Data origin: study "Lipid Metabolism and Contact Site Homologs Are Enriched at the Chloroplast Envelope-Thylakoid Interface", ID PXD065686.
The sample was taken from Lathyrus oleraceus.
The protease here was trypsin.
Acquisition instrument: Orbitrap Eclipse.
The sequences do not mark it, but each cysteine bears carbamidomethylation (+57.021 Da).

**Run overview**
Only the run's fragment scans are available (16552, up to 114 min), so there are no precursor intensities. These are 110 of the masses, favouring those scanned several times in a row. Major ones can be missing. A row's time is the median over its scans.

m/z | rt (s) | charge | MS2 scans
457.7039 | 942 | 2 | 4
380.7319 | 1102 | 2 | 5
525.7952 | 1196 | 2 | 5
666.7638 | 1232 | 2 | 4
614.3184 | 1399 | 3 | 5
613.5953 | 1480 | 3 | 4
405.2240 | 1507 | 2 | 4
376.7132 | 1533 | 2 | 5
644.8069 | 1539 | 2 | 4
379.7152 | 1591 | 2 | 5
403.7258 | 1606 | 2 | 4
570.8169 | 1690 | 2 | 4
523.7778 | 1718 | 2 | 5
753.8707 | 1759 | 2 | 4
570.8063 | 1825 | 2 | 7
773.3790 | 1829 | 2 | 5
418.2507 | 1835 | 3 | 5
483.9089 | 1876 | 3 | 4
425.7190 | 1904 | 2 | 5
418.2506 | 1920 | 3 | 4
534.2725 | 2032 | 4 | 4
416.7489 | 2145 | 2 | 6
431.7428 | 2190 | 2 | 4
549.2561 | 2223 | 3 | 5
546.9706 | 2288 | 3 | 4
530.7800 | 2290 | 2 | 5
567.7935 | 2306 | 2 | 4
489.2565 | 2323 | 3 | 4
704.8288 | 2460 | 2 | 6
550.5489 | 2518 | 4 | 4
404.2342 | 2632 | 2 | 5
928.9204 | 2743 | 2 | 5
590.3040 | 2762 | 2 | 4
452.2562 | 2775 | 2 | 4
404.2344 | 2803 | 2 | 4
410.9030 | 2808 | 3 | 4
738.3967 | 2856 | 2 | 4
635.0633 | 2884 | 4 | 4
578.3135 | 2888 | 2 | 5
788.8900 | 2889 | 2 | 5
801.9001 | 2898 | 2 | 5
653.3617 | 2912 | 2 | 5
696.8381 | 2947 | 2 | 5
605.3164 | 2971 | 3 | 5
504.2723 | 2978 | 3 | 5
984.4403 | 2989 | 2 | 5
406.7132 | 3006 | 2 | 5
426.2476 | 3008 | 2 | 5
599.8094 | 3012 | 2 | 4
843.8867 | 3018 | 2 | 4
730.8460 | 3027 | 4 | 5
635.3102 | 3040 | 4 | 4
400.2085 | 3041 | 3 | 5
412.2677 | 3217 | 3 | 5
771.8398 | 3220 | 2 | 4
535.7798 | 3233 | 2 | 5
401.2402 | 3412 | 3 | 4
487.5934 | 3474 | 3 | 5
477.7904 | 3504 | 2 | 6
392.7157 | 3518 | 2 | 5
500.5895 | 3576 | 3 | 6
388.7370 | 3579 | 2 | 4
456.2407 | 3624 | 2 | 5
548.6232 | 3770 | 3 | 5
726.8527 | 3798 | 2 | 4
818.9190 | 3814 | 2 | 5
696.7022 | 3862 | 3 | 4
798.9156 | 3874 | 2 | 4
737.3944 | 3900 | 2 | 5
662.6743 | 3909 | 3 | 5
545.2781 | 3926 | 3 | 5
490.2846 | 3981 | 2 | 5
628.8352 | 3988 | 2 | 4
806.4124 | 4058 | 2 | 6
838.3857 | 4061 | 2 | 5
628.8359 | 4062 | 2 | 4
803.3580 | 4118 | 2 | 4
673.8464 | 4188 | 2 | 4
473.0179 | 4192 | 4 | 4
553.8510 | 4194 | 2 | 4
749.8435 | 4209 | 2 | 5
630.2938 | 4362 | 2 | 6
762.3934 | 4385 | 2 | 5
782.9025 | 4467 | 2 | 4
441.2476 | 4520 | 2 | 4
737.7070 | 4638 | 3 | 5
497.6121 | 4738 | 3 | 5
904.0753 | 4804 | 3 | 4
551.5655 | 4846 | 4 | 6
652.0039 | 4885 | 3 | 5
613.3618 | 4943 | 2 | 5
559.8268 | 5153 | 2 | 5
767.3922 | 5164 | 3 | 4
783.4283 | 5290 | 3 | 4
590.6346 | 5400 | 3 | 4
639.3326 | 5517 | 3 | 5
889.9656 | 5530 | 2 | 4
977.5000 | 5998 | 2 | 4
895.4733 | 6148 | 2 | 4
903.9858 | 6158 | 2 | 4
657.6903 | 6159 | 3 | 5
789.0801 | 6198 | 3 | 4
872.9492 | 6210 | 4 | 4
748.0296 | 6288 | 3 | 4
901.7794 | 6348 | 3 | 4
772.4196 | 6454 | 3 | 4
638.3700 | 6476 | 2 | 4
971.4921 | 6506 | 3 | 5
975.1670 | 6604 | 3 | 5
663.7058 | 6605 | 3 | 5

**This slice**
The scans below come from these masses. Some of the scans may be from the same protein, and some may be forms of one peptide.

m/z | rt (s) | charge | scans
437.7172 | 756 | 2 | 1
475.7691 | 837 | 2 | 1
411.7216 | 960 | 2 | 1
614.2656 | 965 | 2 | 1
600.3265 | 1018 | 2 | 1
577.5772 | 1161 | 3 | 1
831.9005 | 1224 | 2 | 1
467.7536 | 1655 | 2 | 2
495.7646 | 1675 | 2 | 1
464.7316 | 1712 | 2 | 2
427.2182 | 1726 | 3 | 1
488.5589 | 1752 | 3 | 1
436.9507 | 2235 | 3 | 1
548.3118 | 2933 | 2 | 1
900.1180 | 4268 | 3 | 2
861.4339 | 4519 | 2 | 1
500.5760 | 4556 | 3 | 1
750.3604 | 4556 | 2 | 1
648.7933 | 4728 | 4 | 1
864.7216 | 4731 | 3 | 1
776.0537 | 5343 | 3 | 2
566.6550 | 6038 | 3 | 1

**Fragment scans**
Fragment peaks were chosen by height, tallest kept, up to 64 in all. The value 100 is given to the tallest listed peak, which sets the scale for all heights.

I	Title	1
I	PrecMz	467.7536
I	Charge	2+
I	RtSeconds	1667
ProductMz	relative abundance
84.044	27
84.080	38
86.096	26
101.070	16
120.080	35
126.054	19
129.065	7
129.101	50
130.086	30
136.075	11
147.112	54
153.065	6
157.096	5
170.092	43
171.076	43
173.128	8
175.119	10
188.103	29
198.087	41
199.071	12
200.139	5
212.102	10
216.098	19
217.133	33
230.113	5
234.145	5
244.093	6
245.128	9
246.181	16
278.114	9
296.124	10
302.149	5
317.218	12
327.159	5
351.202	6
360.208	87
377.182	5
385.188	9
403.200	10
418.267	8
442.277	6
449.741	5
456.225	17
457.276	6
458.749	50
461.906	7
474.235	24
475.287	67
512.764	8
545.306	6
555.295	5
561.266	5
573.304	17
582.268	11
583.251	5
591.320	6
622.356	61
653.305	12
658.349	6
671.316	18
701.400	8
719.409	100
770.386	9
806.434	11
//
Possible sequences:
#1 QSPFGTAVK - 0.99
From: peptidylprolyl isomerase (KIW84_062100, A0A9D4W605)
Ions assigned:
84.044	Q-NH3 immonium
84.080	K-NH3 immonium
101.070	a1
120.080	F immonium
129.101	y1-H2O
130.086	y1-NH3
147.112	y1
188.103	a2
198.087	b2-H2O
199.071	b2-NH3
212.102	internal GTA-H2O
216.098	b2
217.133	internal PF-CO
230.113	internal GTA
245.128	internal PF
246.181	y2
296.124	b3-NH3
302.149	internal PFG
317.218	y3
351.202	y7-H2O²⁺
360.208	y7²⁺
377.182	internal FGTA
403.200	internal PFGT
418.267	y4
457.276	y5-H2O
458.749	precursor-H2O²⁺
474.235	internal PFGTA
475.287	y5
573.304	internal PFGTAV
622.356	y6
671.316	b7-H2O
701.400	y7-H2O
719.409	y7
770.386	b8-H2O
806.434	y8

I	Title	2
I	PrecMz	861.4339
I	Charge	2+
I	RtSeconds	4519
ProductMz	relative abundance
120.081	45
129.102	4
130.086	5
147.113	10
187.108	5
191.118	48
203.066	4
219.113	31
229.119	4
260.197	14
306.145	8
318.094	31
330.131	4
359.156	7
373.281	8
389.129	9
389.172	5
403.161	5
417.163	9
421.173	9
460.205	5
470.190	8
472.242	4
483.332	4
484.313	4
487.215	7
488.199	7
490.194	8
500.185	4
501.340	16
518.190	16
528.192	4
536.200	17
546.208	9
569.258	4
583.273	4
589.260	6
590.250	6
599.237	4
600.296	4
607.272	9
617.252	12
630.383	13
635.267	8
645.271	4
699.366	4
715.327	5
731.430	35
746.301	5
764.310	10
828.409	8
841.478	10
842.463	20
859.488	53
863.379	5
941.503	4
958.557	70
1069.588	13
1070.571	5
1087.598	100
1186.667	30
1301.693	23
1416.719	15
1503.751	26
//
Possible sequences:
#1 FASDDVEVQTEQILK - 0.99
From: Uncharacterized protein (KIW84_054967, A0A9D5AJ66)
Ions assigned:
120.081	F immonium
129.102	y1-H2O
130.086	y1-NH3
147.113	y1
191.118	a2
203.066	internal SD
219.113	b2
229.119	internal VE
260.197	y2
306.145	b3
318.094	internal SDD
330.131	internal DDV
359.156	internal QTE
373.281	y3
389.129	internal ASDD
403.161	b4-H2O
417.163	internal SDDV
421.173	b4
472.242	internal TEQI
483.332	y4-H2O
484.313	y4-NH3
487.215	internal QTEQ
501.340	y4
518.190	b5-H2O
536.200	b5
607.272	a6
617.252	b6-H2O
630.383	y5
635.267	b6
731.430	y6
746.301	b7-H2O
764.310	b7
841.478	y7-H2O
842.463	y7-NH3
859.488	y7
863.379	b8
958.557	y8
1069.588	y9-H2O
1070.571	y9-NH3
1087.598	y9
1186.667	y10
1301.693	y11
1416.719	y12
1503.751	y13

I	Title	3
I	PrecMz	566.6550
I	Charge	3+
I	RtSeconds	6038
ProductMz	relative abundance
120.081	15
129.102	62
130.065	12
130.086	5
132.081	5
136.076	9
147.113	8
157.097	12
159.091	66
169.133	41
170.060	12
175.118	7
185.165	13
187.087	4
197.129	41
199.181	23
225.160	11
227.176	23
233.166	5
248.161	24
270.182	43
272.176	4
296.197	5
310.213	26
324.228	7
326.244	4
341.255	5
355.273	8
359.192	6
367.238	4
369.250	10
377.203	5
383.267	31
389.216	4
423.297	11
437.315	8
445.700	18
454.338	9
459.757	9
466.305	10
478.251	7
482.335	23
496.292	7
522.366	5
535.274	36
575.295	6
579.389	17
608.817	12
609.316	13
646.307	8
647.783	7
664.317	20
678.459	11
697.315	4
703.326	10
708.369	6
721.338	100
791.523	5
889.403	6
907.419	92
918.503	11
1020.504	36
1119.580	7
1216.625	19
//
Possible sequences:
#1 GVLLVPVIWGEGTETK - 0.99
From: Protein LOW PSII ACCUMULATION 1 (KIW84_030999, A0A9D5B016)
Ions assigned:
129.102	a2
130.086	y1-NH3
147.113	y1
157.097	b2
159.091	W immonium
169.133	internal VP-CO
197.129	internal VP
199.181	internal LL-CO
227.176	internal LL
248.161	y2
270.182	b3
296.197	internal VPV
310.213	internal LVP
326.244	internal VLL
355.273	a4
359.192	y3-H2O
377.203	y3
383.267	b4
423.297	internal LLVP
445.700	y8-NH3²⁺
454.338	a5
478.251	y4
482.335	b5
496.292	internal PVIW
535.274	y5
579.389	b6
608.817	y11²⁺
609.316	y11²⁺ M+1
646.307	y6-H2O
664.317	y6
678.459	b7
703.326	y7-H2O
721.338	y7
889.403	y8-H2O
907.419	y8
1020.504	y9
1119.580	y10
1216.625	y11

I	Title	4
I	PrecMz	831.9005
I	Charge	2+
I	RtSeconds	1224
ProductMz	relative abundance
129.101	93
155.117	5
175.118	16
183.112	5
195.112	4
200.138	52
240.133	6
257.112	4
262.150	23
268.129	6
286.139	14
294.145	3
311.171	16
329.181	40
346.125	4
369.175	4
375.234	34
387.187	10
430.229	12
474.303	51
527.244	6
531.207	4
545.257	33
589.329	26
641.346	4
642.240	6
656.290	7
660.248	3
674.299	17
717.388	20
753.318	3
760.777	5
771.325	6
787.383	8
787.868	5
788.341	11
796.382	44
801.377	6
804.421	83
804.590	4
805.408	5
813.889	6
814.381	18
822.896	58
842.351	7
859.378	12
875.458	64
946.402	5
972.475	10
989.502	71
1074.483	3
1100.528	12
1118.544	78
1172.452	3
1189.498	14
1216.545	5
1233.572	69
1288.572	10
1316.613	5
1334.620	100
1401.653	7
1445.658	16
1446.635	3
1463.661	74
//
Possible sequences:
#1 AKETDENASQDVLSR - 0.99
From: Ubiquitin-like protease family profile domain-containing protein (KIW84_061068, A0A9D4W1D4)
Ions assigned:
175.118	y1
183.112	b2-NH3
200.138	b2
262.150	y2
311.171	b3-H2O
329.181	b3
346.125	internal ETD
375.234	y3
430.229	b4
474.303	y4
527.244	b5-H2O
545.257	b5
589.329	y5
656.290	b6-H2O
674.299	b6
717.388	y6
787.868	y14-NH3²⁺
788.341	b7
796.382	y14²⁺
804.421	y7
822.896	precursor-H2O²⁺
842.351	b8-NH3
859.378	b8
875.458	y8
946.402	b9
972.475	y9-NH3
989.502	y9
1100.528	y10-H2O
1118.544	y10
1189.498	b11
1216.545	y11-NH3
1233.572	y11
1288.572	b12
1316.613	y12-H2O
1334.620	y12
1401.653	b13
1445.658	y13-H2O
1446.635	y13-NH3
1463.661	y13

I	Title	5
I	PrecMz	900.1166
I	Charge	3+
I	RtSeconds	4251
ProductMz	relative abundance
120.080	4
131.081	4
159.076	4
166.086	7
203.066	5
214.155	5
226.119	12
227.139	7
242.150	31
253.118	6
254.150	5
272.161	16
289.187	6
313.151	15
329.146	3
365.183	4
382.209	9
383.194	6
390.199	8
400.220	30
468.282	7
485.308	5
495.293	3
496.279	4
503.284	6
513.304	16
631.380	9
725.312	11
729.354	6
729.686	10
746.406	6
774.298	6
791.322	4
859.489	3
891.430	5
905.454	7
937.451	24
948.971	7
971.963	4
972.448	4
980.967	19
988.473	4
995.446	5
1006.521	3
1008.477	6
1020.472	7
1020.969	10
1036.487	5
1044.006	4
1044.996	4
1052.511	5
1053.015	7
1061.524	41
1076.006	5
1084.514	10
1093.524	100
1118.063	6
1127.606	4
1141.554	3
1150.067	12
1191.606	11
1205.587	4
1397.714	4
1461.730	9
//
Possible sequences:
#1 SAIQLPQSPAEDGNVGQM[+15.9949]IDKIQDK - 0.99
From: AB hydrolase-1 domain-containing protein (KIW84_077015, A0A9D4VZR7)
Ions assigned:
131.081	a2
159.076	b2
214.155	internal IQ-CO
226.119	internal PQ
242.150	internal IQ
254.150	b3-H2O
272.161	b3
313.151	internal PQS
382.209	b4-H2O
383.194	b4-NH3
390.199	y3
400.220	b4
485.308	a5
495.293	b5-H2O
496.279	b5-NH3
503.284	y4
513.304	b5
631.380	y5
746.406	y6
859.489	y7
905.454	y17-CH4SO²⁺
937.451	y17²⁺
948.971	y18-CH4SO²⁺
971.963	y18-H2O²⁺
972.448	y18-NH3²⁺
980.967	y18²⁺
1006.521	y8
1036.487	y19-NH3²⁺
1044.996	y19²⁺
1061.524	y20-CH4SO²⁺
1084.514	y20-H2O²⁺
1093.524	y20²⁺
1118.063	y21-CH4SO²⁺
1127.606	y10-CH4SO
1141.554	y21-NH3²⁺
1150.067	y21²⁺
1191.606	y10
1205.587	y22-NH3²⁺
1461.730	y13

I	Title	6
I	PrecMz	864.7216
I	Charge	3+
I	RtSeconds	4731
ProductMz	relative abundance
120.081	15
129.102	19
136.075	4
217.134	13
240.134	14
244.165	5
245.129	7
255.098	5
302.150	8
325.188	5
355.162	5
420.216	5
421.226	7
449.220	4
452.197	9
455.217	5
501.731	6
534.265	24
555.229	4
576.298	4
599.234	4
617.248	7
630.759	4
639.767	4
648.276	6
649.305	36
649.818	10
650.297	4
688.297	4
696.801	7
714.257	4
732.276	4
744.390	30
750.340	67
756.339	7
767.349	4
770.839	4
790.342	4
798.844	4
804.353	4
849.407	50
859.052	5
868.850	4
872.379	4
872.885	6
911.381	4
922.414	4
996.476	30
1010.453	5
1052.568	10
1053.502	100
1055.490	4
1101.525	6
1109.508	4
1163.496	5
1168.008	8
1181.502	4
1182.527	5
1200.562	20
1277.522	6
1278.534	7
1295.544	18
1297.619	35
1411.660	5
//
Possible sequences:
#1 EKDEDDKSSFNPFGFVTDNASSR - 0.99
From: AB hydrolase-1 domain-containing protein (KIW84_077015, A0A9D4VZR7)
Ions assigned:
120.081	F immonium
240.134	b2-H2O
245.129	y2-NH3
302.150	internal PFG
355.162	b3-H2O
420.216	y4
449.220	internal PFGF
534.265	y5
599.234	b5-H2O
617.248	b5
639.767	b11-NH3²⁺
648.276	b11²⁺
649.305	y12²⁺
688.297	b12-NH3²⁺
696.801	b12²⁺
714.257	b6-H2O
732.276	b6
750.340	y7
790.342	b14-NH3²⁺
798.844	b14²⁺
849.407	y8
859.052	precursor-NH3³⁺
872.379	b15²⁺
872.885	b15²⁺ M+1
996.476	y9
1053.502	y10
1163.496	b10-H2O
1168.008	y21²⁺
1181.502	b10
1200.562	y11
1277.522	b11-H2O
1278.534	b11-H2O M+1
1295.544	b11
1297.619	y12
1411.660	y13

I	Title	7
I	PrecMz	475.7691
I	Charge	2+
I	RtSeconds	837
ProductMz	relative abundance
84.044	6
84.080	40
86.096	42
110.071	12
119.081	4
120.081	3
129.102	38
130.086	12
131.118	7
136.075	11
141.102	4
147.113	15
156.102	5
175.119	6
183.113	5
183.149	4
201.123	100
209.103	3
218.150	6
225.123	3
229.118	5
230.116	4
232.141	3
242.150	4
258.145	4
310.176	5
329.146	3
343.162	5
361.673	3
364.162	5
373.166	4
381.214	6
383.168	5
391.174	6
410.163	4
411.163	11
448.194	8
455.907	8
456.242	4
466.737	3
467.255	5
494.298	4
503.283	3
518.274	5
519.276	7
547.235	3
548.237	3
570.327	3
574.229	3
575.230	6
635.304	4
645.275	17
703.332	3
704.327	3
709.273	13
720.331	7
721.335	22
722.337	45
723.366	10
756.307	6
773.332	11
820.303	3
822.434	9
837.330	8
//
Possible sequences:
#1 KVNDIYAK - 0.99
From: Uncharacterized protein (KIW84_054967, A0A9D5AJ66)
Ions assigned:
84.080	K-NH3 immonium
86.096	L/I immonium
129.102	y1-H2O
130.086	y1-NH3
136.075	Y immonium
147.113	y1
201.123	y2-NH3
218.150	y2
329.146	internal VND
343.162	internal NDI
381.214	y3
467.255	precursor-NH3²⁺
494.298	y4
570.327	b5
723.366	y6
822.434	y7

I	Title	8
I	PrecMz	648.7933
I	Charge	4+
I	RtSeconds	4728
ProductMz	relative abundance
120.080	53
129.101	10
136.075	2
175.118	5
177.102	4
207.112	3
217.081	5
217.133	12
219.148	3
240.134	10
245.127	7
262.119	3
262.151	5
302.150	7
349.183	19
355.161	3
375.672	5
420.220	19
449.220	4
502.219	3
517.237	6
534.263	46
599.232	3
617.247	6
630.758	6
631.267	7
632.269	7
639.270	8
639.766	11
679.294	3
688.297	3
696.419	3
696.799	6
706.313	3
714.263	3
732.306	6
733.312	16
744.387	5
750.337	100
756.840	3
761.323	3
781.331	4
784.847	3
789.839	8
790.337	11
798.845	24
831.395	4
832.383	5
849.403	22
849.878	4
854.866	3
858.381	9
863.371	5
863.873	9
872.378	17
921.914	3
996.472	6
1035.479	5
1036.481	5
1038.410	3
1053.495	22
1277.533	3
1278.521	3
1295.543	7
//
Same neutral mass as scan 6, in a different charge state and at about the same time. Recurring here: that scan's b14²⁺, b15²⁺, y4, y5, y7, y8, y9 and y10.
Possible sequences:
#1 EKDEDDKSSFNPFGFVTDNASSR - 0.99
From: AB hydrolase-1 domain-containing protein (KIW84_077015, A0A9D4VZR7)
Ions assigned:
120.080	F immonium
175.118	y1
217.081	internal TD
240.134	b2-H2O
245.127	y2-NH3
262.119	internal FN
262.151	y2
302.150	internal PFG
349.183	y3
355.161	b3-H2O
375.672	y7²⁺
420.220	y4
449.220	internal PFGF
502.219	b4
517.237	y5-NH3
534.263	y5
599.232	b5-H2O
617.247	b5
632.269	y6-NH3
639.270	b11-H2O²⁺
639.766	b11-H2O²⁺ M+1
696.799	b12²⁺
714.263	b6-H2O
733.312	y7-NH3
750.337	y7
761.323	b13-H2O²⁺
789.839	b14-H2O²⁺
790.337	b14-NH3²⁺
798.845	b14²⁺
831.395	y8-H2O
832.383	y8-NH3
849.403	y8
858.381	y16-NH3²⁺
863.371	b15-H2O²⁺
863.873	b15-NH3²⁺
872.378	b15²⁺
921.914	b16²⁺
996.472	y9
1035.479	y10-H2O
1036.481	y10-H2O M+1
1053.495	y10
1277.533	b11-H2O
1278.521	b11-NH3
1295.543	b11

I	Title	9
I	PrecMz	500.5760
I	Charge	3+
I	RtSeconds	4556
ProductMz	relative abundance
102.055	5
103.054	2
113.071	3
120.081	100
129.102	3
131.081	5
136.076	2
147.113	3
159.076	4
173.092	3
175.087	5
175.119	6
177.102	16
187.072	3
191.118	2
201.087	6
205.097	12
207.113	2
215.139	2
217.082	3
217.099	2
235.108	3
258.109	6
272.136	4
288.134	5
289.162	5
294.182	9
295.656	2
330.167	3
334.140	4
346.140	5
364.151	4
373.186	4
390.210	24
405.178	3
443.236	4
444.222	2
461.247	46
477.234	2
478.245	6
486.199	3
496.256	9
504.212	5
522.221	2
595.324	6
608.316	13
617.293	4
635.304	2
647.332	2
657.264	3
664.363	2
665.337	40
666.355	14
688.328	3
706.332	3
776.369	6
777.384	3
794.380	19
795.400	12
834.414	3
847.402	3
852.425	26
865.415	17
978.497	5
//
Possible sequences:
#1 GTFSEIAEGFATNR - 0.99
From: AB hydrolase-1 domain-containing protein (KIW84_077015, A0A9D4VZR7)
Ions assigned:
102.055	E immonium
120.081	F immonium
131.081	a2
159.076	b2
173.092	internal AT
175.119	y1
177.102	internal GF-CO
187.072	internal EG
201.087	internal AE
205.097	internal GF
207.113	internal FS-CO
217.082	internal SE
217.099	internal FS-H2O
235.108	internal FS
258.109	internal AEG
272.136	y2-NH3
288.134	b3-H2O
289.162	y2
295.656	y5-H2O²⁺
330.167	internal SEI
334.140	internal EGF
346.140	internal FSE-H2O
364.151	internal FSE
373.186	y3-NH3
390.210	y3
405.178	internal AEGF
443.236	y4-H2O
444.222	y4-NH3
461.247	y4
477.234	internal FSEI
504.212	b5-H2O
522.221	b5
608.316	y5
617.293	b6-H2O
635.304	b6
647.332	y6-H2O
665.337	y6
688.328	b7-H2O
776.369	y7-H2O
794.380	y7
847.402	y8-H2O
865.415	y8
978.497	y9

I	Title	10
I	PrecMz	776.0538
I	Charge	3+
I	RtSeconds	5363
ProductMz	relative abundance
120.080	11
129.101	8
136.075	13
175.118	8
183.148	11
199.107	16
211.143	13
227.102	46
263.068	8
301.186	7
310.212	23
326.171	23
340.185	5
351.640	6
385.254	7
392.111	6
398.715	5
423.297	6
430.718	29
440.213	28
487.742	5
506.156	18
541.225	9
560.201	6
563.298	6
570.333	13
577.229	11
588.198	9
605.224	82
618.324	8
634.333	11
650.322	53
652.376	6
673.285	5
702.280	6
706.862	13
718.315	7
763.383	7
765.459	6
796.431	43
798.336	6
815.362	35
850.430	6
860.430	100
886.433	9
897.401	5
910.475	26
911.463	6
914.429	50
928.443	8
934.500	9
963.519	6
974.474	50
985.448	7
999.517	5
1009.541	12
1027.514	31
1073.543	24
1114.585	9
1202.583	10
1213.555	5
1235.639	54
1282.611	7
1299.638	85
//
Possible sequences:
#1 M[+15.9949]DENVPLVIPEVNPEAM[+15.9949]AGIR - 0.99
From: aspartate-semialdehyde dehydrogenase (KIW84_070154, A0A9D4VFF3)
Ions assigned:
175.118	y1
183.148	internal PL-CO
199.107	internal PE-CO
211.143	internal PL
227.102	internal PE
263.068	b2
310.212	internal VPL
326.171	internal PEV
340.185	internal IPE
392.111	b3
423.297	internal PLVI
430.718	y8²⁺
440.213	internal ENVP
487.742	y9²⁺
506.156	b4
541.225	b5-CH4SO
563.298	y5
570.333	y6-CH4SO
577.229	a5
588.198	b5-NH3
605.224	b5
618.324	y12-CH4SO²⁺
634.333	y6
650.322	y12²⁺
702.280	b6
706.862	y13²⁺
763.383	y7
796.431	y8-CH4SO
798.336	b7-NH3
815.362	b7
850.430	b8-CH4SO
860.430	y8
886.433	a8
897.401	b8-NH3
910.475	y9-CH4SO
914.429	b8
963.519	b9-CH4SO
974.474	y9
999.517	a9
1009.541	y10-CH4SO
1027.514	b9
1073.543	y10
1202.583	y11
1235.639	y12-CH4SO
1282.611	y12-NH3
1299.638	y12

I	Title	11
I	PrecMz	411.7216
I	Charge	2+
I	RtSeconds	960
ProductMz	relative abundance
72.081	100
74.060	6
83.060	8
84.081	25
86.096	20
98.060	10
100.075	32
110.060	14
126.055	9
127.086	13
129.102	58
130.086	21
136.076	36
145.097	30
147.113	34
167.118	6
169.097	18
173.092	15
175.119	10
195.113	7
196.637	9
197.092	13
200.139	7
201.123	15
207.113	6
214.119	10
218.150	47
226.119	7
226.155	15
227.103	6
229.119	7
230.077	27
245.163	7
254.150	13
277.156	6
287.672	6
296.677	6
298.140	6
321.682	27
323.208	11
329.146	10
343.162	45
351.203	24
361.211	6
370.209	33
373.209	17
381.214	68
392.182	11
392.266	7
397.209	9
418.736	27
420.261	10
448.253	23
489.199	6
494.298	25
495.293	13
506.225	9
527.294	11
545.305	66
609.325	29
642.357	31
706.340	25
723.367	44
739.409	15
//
Compared with scan 7, this peptide measures about 128.09 Da lighter. Shared peaks include scan 7's y1, y2, y3, y4 and y6.
Possible sequences:
#1 VNDIYAK - 0.99
From: Uncharacterized protein (KIW84_054967, A0A9D5AJ66)
Ions assigned:
72.081	V immonium
84.081	K-NH3 immonium
86.096	L/I immonium
129.102	y1-H2O
130.086	y1-NH3
136.076	Y immonium
147.113	y1
197.092	b2-NH3
200.139	y2-H2O
201.123	y2-NH3
214.119	b2
218.150	y2
329.146	b3
343.162	internal NDI
381.214	y3
392.182	internal DIY
494.298	y4
506.225	internal NDIY
609.325	y5
706.340	y6-NH3
723.367	y6

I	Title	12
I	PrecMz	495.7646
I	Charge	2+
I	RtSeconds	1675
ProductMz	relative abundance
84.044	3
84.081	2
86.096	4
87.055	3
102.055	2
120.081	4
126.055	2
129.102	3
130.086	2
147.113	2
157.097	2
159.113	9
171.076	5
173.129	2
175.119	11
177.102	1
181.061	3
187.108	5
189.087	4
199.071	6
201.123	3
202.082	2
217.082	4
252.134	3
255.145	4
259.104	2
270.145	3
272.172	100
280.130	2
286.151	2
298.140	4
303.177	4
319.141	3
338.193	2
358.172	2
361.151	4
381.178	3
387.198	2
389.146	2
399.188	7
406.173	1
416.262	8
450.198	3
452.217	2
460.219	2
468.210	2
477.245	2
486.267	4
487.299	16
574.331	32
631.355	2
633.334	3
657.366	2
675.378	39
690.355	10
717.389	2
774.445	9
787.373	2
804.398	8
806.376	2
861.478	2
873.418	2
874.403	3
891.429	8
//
Possible sequences:
#1 ESVTSALQR - 0.99
From: Protein LOW PSII ACCUMULATION 1 (KIW84_030999, A0A9D5B016)
Ions assigned:
84.044	E-H2O immonium
86.096	L/I immonium
102.055	a1
175.119	y1
189.087	a2
199.071	b2-H2O
217.082	b2
286.151	y2-NH3
298.140	b3-H2O
303.177	y2
338.193	y6²⁺
399.188	b4-H2O
416.262	y3
487.299	y4
574.331	y5
657.366	y6-H2O
675.378	y6
774.445	y7
861.478	y8

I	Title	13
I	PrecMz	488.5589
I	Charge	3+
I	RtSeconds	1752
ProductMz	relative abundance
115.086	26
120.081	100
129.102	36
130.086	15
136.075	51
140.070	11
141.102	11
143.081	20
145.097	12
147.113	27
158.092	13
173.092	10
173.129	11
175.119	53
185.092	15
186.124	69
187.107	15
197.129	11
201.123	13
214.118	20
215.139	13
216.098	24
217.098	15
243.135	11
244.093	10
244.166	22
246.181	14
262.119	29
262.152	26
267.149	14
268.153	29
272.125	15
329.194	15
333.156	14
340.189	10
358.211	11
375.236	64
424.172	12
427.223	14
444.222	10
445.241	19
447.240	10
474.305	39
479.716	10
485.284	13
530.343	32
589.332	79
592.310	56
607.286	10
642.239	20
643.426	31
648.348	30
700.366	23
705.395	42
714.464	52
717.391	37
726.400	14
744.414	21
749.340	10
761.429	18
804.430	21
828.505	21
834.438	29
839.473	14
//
Compared with scan 4, this peptide measures about 199.13 Da lighter. Shared peaks include scan 4's y1, y2, y3, y4, y5, y6 and y7.
Possible sequences:
#1 ETDENASQDVLSR - 0.99
From: Ubiquitin-like protease family profile domain-containing protein (KIW84_061068, A0A9D4W1D4)
Ions assigned:
158.092	y1-NH3
175.119	y1
262.152	y2
358.211	y3-NH3
375.236	y3
474.305	y4
589.332	y5
642.239	b6-H2O
700.366	y6-NH3
717.391	y6
804.430	y7

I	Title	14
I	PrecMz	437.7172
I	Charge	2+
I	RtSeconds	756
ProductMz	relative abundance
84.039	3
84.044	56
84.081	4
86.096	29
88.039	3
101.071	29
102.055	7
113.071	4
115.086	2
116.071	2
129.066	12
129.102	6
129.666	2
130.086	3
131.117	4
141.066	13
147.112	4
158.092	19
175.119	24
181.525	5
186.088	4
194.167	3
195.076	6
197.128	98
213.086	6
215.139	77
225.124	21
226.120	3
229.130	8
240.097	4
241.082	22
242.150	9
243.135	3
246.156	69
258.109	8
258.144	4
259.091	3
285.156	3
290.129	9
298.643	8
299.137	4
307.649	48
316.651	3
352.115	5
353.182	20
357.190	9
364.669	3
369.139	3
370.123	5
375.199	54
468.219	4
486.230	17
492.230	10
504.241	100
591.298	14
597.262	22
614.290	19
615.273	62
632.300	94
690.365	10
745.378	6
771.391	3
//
Possible sequences:
#1 ELQEEAR - 0.99
From: Protein LOW PSII ACCUMULATION 1 (KIW84_030999, A0A9D5B016)
Ions assigned:
84.044	E-H2O immonium
86.096	L/I immonium
101.071	Q immonium
102.055	a1
158.092	y1-NH3
175.119	y1
215.139	a2
225.124	b2-H2O
229.130	y2-NH3
240.097	internal QE-H2O
241.082	internal EE-H2O
242.150	internal LQ
243.135	b2
246.156	y2
258.109	internal QE
259.091	internal EE
307.649	y5-H2O²⁺
316.651	y5²⁺
353.182	b3-H2O
357.190	y3-H2O
375.199	y3
486.230	y4-H2O
504.241	y4
614.290	y5-H2O
615.273	y5-NH3
632.300	y5
745.378	y6
Probably mixed in: NAVVSEEK, 2+, precursor 438.23. Ions: y1 147.112, b2 186.088, b3 285.156, y4 492.230, y5 591.298, y6 690.365

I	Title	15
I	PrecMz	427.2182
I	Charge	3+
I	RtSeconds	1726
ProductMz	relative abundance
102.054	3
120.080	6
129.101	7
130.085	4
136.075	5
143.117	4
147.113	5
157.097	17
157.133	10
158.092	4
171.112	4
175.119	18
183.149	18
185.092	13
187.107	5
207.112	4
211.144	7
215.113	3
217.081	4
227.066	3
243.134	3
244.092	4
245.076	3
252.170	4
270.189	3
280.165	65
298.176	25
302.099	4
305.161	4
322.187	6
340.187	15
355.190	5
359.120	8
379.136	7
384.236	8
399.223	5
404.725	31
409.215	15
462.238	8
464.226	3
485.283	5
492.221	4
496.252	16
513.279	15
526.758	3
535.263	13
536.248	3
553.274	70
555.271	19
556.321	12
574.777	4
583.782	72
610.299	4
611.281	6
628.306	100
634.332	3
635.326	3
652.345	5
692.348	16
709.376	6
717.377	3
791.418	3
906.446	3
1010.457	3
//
Possible sequences:
#1 LGGEDVGSSFRR - 0.98
From: Protein LOW PSII ACCUMULATION 1 (KIW84_030999, A0A9D5B016)
Ions assigned:
102.054	E immonium
120.080	F immonium
129.101	internal VG-CO
143.117	a2
157.097	internal VG
158.092	y1-NH3
171.112	b2
175.119	y1
217.081	internal ED-CO
227.066	internal ED-H2O
244.092	internal GGE
245.076	internal ED
302.099	internal GED
355.190	y6²⁺
359.120	internal GGED
404.725	y7²⁺
462.238	y8²⁺
526.758	y9²⁺
553.274	b11²⁺
555.271	y10²⁺
574.777	y11-H2O²⁺
583.782	y11²⁺
628.306	b7
634.332	y5-H2O
635.326	y5-NH3
652.345	y5
692.348	y6-NH3
709.376	y6
791.418	y7-NH3
906.446	y8-NH3

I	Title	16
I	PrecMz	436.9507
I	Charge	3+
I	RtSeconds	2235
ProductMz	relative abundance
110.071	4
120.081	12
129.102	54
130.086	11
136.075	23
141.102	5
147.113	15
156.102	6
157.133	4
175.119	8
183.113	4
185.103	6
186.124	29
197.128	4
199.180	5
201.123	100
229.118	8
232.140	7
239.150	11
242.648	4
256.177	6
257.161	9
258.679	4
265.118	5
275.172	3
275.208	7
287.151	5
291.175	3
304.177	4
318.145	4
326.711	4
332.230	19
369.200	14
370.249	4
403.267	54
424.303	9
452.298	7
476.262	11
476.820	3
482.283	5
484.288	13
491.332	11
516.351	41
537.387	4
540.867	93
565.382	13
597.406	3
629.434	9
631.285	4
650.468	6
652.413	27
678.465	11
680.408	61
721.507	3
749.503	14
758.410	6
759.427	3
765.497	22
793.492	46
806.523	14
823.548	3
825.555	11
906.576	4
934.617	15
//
Possible sequences:
#1 DIVRPVIIAGKK - 0.99
From: Protein LOW PSII ACCUMULATION 1 (KIW84_030999, A0A9D5B016)
Ions assigned:
129.102	y1-H2O
130.086	y1-NH3
147.113	y1
186.124	internal GK
197.128	internal PV
201.123	a2
229.118	b2
242.648	b4²⁺
256.177	internal VR
257.161	internal AGK
258.679	y5²⁺
275.208	y2
291.175	b5²⁺
332.230	y3
403.267	y4
452.298	internal VRPV
484.288	b4
491.332	y9²⁺
516.351	y5
540.867	y10²⁺
597.406	y11²⁺
629.434	y6
652.413	a6
680.408	b6
765.497	a7
793.492	b7
825.555	y8
906.576	b8

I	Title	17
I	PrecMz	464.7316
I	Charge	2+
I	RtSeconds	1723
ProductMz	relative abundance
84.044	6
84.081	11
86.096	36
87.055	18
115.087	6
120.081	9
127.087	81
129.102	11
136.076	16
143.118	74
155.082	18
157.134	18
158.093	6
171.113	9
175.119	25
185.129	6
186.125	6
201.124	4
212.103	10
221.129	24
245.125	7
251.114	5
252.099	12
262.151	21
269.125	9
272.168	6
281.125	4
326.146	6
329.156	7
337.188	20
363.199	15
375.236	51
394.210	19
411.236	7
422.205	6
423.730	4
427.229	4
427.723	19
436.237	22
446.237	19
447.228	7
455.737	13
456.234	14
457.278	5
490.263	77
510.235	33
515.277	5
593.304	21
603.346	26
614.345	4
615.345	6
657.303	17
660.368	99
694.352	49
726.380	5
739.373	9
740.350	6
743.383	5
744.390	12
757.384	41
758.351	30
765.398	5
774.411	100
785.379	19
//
Possible sequences:
#1 GITFM[+15.9949]TSR - 0.99
From: peptidylprolyl isomerase (KIW84_062100, A0A9D4W605)
Ions assigned:
86.096	L/I immonium
120.081	F immonium
143.118	a2
158.093	y1-NH3
171.113	b2
175.119	y1
245.125	y2-NH3
262.151	y2
329.156	y5²⁺
363.199	y3
446.237	y4-CH4SO
510.235	y4
593.304	y5-CH4SO
657.303	y5
694.352	y6-CH4SO
758.351	y6

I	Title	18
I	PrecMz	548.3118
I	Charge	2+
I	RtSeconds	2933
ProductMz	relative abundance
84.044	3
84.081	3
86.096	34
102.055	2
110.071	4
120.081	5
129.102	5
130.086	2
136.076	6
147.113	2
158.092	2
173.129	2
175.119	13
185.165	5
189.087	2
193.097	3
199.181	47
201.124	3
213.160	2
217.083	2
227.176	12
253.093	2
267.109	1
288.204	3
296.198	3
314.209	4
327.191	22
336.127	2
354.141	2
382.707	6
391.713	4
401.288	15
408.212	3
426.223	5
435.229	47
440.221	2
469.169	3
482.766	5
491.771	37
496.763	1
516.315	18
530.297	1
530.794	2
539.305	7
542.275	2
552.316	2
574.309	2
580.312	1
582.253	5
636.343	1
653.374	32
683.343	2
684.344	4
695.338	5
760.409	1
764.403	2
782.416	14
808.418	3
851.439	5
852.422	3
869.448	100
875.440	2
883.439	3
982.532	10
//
Possible sequences:
#1 LLSEHDLLR - 0.99
From: Ubiquitin-like protease family profile domain-containing protein (KIW84_061068, A0A9D4W1D4)
Ions assigned:
84.044	E-H2O immonium
86.096	L/I immonium
102.055	E immonium
110.071	H immonium
158.092	y1-NH3
173.129	internal LS-CO
175.119	y1
189.087	internal SE-CO
199.181	a2
201.124	internal LS
217.083	internal SE
227.176	b2
253.093	internal HD
267.109	internal EH
288.204	y2
296.198	b3-H2O
314.209	b3
327.191	y5²⁺
354.141	internal SEH
382.707	y6-H2O²⁺
391.713	y6²⁺
401.288	y3
426.223	y7-H2O²⁺
435.229	y7²⁺
469.169	internal SEHD
482.766	y8-H2O²⁺
491.771	y8²⁺
516.315	y4
539.305	precursor-H2O²⁺
552.316	a5
580.312	b5
636.343	y5-NH3
653.374	y5
695.338	b6
764.403	y6-H2O
782.416	y6
808.418	b7
851.439	y7-H2O
852.422	y7-NH3
869.448	y7
982.532	y8

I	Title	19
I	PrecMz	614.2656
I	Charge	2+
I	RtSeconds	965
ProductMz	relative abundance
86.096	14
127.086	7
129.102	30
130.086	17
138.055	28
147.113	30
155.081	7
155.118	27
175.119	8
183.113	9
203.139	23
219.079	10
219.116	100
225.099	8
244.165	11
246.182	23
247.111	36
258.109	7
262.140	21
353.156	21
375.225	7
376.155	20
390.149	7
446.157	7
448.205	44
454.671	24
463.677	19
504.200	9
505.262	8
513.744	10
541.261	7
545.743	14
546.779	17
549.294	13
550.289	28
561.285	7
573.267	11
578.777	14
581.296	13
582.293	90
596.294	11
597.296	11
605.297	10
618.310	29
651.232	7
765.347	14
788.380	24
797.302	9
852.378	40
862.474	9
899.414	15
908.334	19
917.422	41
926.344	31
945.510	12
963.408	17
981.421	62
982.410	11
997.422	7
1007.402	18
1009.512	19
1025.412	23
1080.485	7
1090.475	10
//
Possible sequences:
#1 M[+15.9949]VESM[+15.9949]GIGEDK - 0.99
From: Thioredoxin domain-containing protein (KIW84_031585, A0A9D4XQW7)
Ions assigned:
86.096	L/I immonium
129.102	y1-H2O
130.086	y1-NH3
147.113	y1
183.113	b2-CH4SO
219.116	a2
247.111	b2
262.140	y2
376.155	b3
448.205	y4
561.285	y5
618.310	y6
765.347	y7
788.380	y8-CH4SO
852.378	y8
917.422	y9-CH4SO
963.408	y9-H2O
981.421	y9
1080.485	y10

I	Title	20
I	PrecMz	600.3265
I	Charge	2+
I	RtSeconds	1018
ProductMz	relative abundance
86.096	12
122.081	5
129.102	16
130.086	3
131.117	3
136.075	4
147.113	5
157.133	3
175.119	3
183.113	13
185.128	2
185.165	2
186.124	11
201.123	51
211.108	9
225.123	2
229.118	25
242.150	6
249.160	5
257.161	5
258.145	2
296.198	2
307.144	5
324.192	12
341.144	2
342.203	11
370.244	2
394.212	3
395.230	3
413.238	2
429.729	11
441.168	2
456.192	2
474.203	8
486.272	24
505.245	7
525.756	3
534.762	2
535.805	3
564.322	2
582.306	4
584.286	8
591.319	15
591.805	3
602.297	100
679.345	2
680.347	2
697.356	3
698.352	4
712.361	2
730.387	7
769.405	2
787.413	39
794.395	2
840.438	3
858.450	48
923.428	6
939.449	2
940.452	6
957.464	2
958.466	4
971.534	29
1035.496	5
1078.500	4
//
Possible sequences:
#1 EVLAGKPPTCK - 0.99
From: aspartate-semialdehyde dehydrogenase (KIW84_070154, A0A9D4VFF3)
Ions assigned:
86.096	L/I immonium
129.102	y1-H2O
130.086	y1-NH3
147.113	y1
157.133	internal LA-CO
185.128	internal LA
186.124	internal GK
201.123	a2
211.108	b2-H2O
229.118	b2
242.150	internal LAG
257.161	internal AGK
307.144	y2
324.192	b3-H2O
342.203	b3
370.244	internal LAGK
394.212	y7²⁺
395.230	b4-H2O
413.238	b4
429.729	y8²⁺
456.192	internal PPTC
486.272	y9²⁺
505.245	y4
535.805	y10²⁺
584.286	y5-H2O
591.319	precursor-H2O²⁺
602.297	y5
730.387	y6
769.405	y7-H2O
787.413	y7
840.438	y8-H2O
858.450	y8
971.534	y9

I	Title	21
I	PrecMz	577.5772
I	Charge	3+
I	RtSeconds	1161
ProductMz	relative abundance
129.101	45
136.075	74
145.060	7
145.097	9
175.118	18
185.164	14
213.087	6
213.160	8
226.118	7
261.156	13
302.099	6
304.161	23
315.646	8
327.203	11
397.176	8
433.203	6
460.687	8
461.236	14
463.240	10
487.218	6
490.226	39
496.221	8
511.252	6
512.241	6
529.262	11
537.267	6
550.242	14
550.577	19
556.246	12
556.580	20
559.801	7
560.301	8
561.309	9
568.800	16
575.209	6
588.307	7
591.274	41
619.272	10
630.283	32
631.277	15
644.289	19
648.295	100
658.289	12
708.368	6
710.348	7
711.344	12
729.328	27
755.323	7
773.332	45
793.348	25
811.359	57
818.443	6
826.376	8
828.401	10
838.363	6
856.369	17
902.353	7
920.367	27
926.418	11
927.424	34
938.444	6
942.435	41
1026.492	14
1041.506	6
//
Possible sequences:
#1 DGEKVDEM[+15.9949]YGTGEER - 0.99
From: Thioredoxin domain-containing protein (KIW84_031585, A0A9D4XQW7)
Ions assigned:
136.075	Y immonium
145.060	a2
175.118	y1
302.099	b3
304.161	y2
315.646	y6-H2O²⁺
397.176	y7-H2O²⁺
433.203	y3
460.687	b8²⁺
490.226	y4
511.252	b5-H2O
529.262	b5
556.246	precursor-CH4SO³⁺
556.580	precursor-CH4SO³⁺ M+1
591.274	y5
630.283	y6-H2O
644.289	b6
648.295	y6
755.323	b7-H2O
773.332	b7
793.348	y7-H2O
811.359	y7
856.369	b8-CH4SO
902.353	b8-H2O
920.367	b8

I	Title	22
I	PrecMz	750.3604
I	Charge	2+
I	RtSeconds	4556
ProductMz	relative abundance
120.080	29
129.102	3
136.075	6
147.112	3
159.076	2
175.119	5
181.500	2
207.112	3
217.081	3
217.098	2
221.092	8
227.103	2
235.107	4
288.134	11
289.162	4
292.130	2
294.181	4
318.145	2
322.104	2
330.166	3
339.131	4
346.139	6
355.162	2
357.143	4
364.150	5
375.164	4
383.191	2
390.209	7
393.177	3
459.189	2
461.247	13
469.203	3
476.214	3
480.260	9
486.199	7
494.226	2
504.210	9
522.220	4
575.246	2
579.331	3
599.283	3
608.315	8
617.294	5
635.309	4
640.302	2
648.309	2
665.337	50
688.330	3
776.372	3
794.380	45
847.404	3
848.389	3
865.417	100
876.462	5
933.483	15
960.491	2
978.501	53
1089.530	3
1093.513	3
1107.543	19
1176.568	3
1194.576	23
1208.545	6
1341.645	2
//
The same neutral mass as scan 9, at another charge and at about the same time. The peaks in common include scan 9's y2, y3, y4, y5, y6, y7, y8 and y9.
Possible sequences:
#1 GTFSEIAEGFATNR - 0.99
From: AB hydrolase-1 domain-containing protein (KIW84_077015, A0A9D4VZR7)
Ions assigned:
120.080	F immonium
159.076	b2
175.119	y1
207.112	internal FS-CO
217.081	internal SE
217.098	internal FS-H2O
235.107	internal FS
288.134	b3-H2O
289.162	y2
330.166	internal SEI
346.139	internal FSE-H2O
364.150	internal FSE
375.164	b4-H2O
390.209	y3
393.177	b4
461.247	y4
494.226	a5
504.210	b5-H2O
522.220	b5
608.315	y5
617.294	b6-H2O
635.309	b6
648.309	y6-NH3
665.337	y6
688.330	b7-H2O
776.372	y7-H2O
794.380	y7
847.404	y8-H2O
848.389	y8-NH3
865.417	y8
960.491	y9-H2O
978.501	y9
1089.530	y10-H2O
1107.543	y10
1176.568	y11-H2O
1194.576	y11
1341.645	y12

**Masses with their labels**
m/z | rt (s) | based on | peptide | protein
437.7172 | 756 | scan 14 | ELQEEAR | Protein LOW PSII ACCUMULATION 1 (A0A9D5B016)
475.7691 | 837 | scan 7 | KVNDIYAK | Uncharacterized protein (A0A9D5AJ66)
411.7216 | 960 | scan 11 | VNDIYAK | Uncharacterized protein (A0A9D5AJ66)
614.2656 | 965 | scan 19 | M[+15.9949]VESM[+15.9949]GIGEDK | Thioredoxin domain-containing protein (A0A9D4XQW7)
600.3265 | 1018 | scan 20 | EVLAGKPPTCK | aspartate-semialdehyde dehydrogenase (A0A9D4VFF3)
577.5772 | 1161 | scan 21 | DGEKVDEM[+15.9949]YGTGEER | Thioredoxin domain-containing protein (A0A9D4XQW7)
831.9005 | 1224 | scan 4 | AKETDENASQDVLSR | Ubiquitin-like protease family profile domain-containing protein (A0A9D4W1D4)
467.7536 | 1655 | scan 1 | QSPFGTAVK | peptidylprolyl isomerase (A0A9D4W605)
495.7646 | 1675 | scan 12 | ESVTSALQR | Protein LOW PSII ACCUMULATION 1 (A0A9D5B016)
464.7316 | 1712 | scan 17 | GITFM[+15.9949]TSR | peptidylprolyl isomerase (A0A9D4W605)
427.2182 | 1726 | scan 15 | LGGEDVGSSFRR | Protein LOW PSII ACCUMULATION 1 (A0A9D5B016)
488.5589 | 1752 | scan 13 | ETDENASQDVLSR | Ubiquitin-like protease family profile domain-containing protein (A0A9D4W1D4)
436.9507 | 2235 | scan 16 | DIVRPVIIAGKK | Protein LOW PSII ACCUMULATION 1 (A0A9D5B016)
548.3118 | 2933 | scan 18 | LLSEHDLLR | Ubiquitin-like protease family profile domain-containing protein (A0A9D4W1D4)
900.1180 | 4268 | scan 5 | SAIQLPQSPAEDGNVGQM[+15.9949]IDKIQDK | AB hydrolase-1 domain-containing protein (A0A9D4VZR7)
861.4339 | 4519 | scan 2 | FASDDVEVQTEQILK | Uncharacterized protein (A0A9D5AJ66)
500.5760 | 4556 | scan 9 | GTFSEIAEGFATNR | AB hydrolase-1 domain-containing protein (A0A9D4VZR7)
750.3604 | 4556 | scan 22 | GTFSEIAEGFATNR | AB hydrolase-1 domain-containing protein (A0A9D4VZR7)
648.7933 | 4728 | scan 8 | EKDEDDKSSFNPFGFVTDNASSR | AB hydrolase-1 domain-containing protein (A0A9D4VZR7)
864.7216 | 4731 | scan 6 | EKDEDDKSSFNPFGFVTDNASSR | AB hydrolase-1 domain-containing protein (A0A9D4VZR7)
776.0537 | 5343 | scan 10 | M[+15.9949]DENVPLVIPEVNPEAM[+15.9949]AGIR | aspartate-semialdehyde dehydrogenase (A0A9D4VFF3)
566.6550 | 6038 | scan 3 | GVLLVPVIWGEGTETK | Protein LOW PSII ACCUMULATION 1 (A0A9D5B016)

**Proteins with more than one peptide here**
- Scans 1 and 17: 2 peptides of peptidylprolyl isomerase (KIW84_062100, A0A9D4W605). These scans cover residues 137-144 and 219-227 of its 231 residues.
- Scans 2, 7 and 11: 3 peptides of Uncharacterized protein (KIW84_054967, A0A9D5AJ66). These scans cover residues 104-118 and 149-156 of its 187 residues.
- Scans 3, 12, 14, 15 and 16: 5 peptides of Protein LOW PSII ACCUMULATION 1 (KIW84_030999, A0A9D5B016). These scans cover residues 160-178, 290-310 and 322-337 of its 447 residues.
- Scans 4, 13 and 18: 3 peptides of Ubiquitin-like protease family profile domain-containing protein (KIW84_061068, A0A9D4W1D4). These scans cover residues 72-95 of its 413 residues.
- Scans 5, 6, 8, 9 and 22: 3 peptides of AB hydrolase-1 domain-containing protein (KIW84_077015, A0A9D4VZR7). These scans cover residues 49-96 and 305-318 of its 378 residues.
- Scans 10 and 20: 2 peptides of aspartate-semialdehyde dehydrogenase (KIW84_070154, A0A9D4VFF3). These scans cover residues 138-158 and 218-228 of its 377 residues.
- Scans 19 and 21: 2 peptides of Thioredoxin domain-containing protein (KIW84_031585, A0A9D4XQW7). These scans cover residues 11-21 and 121-135 of its 144 residues.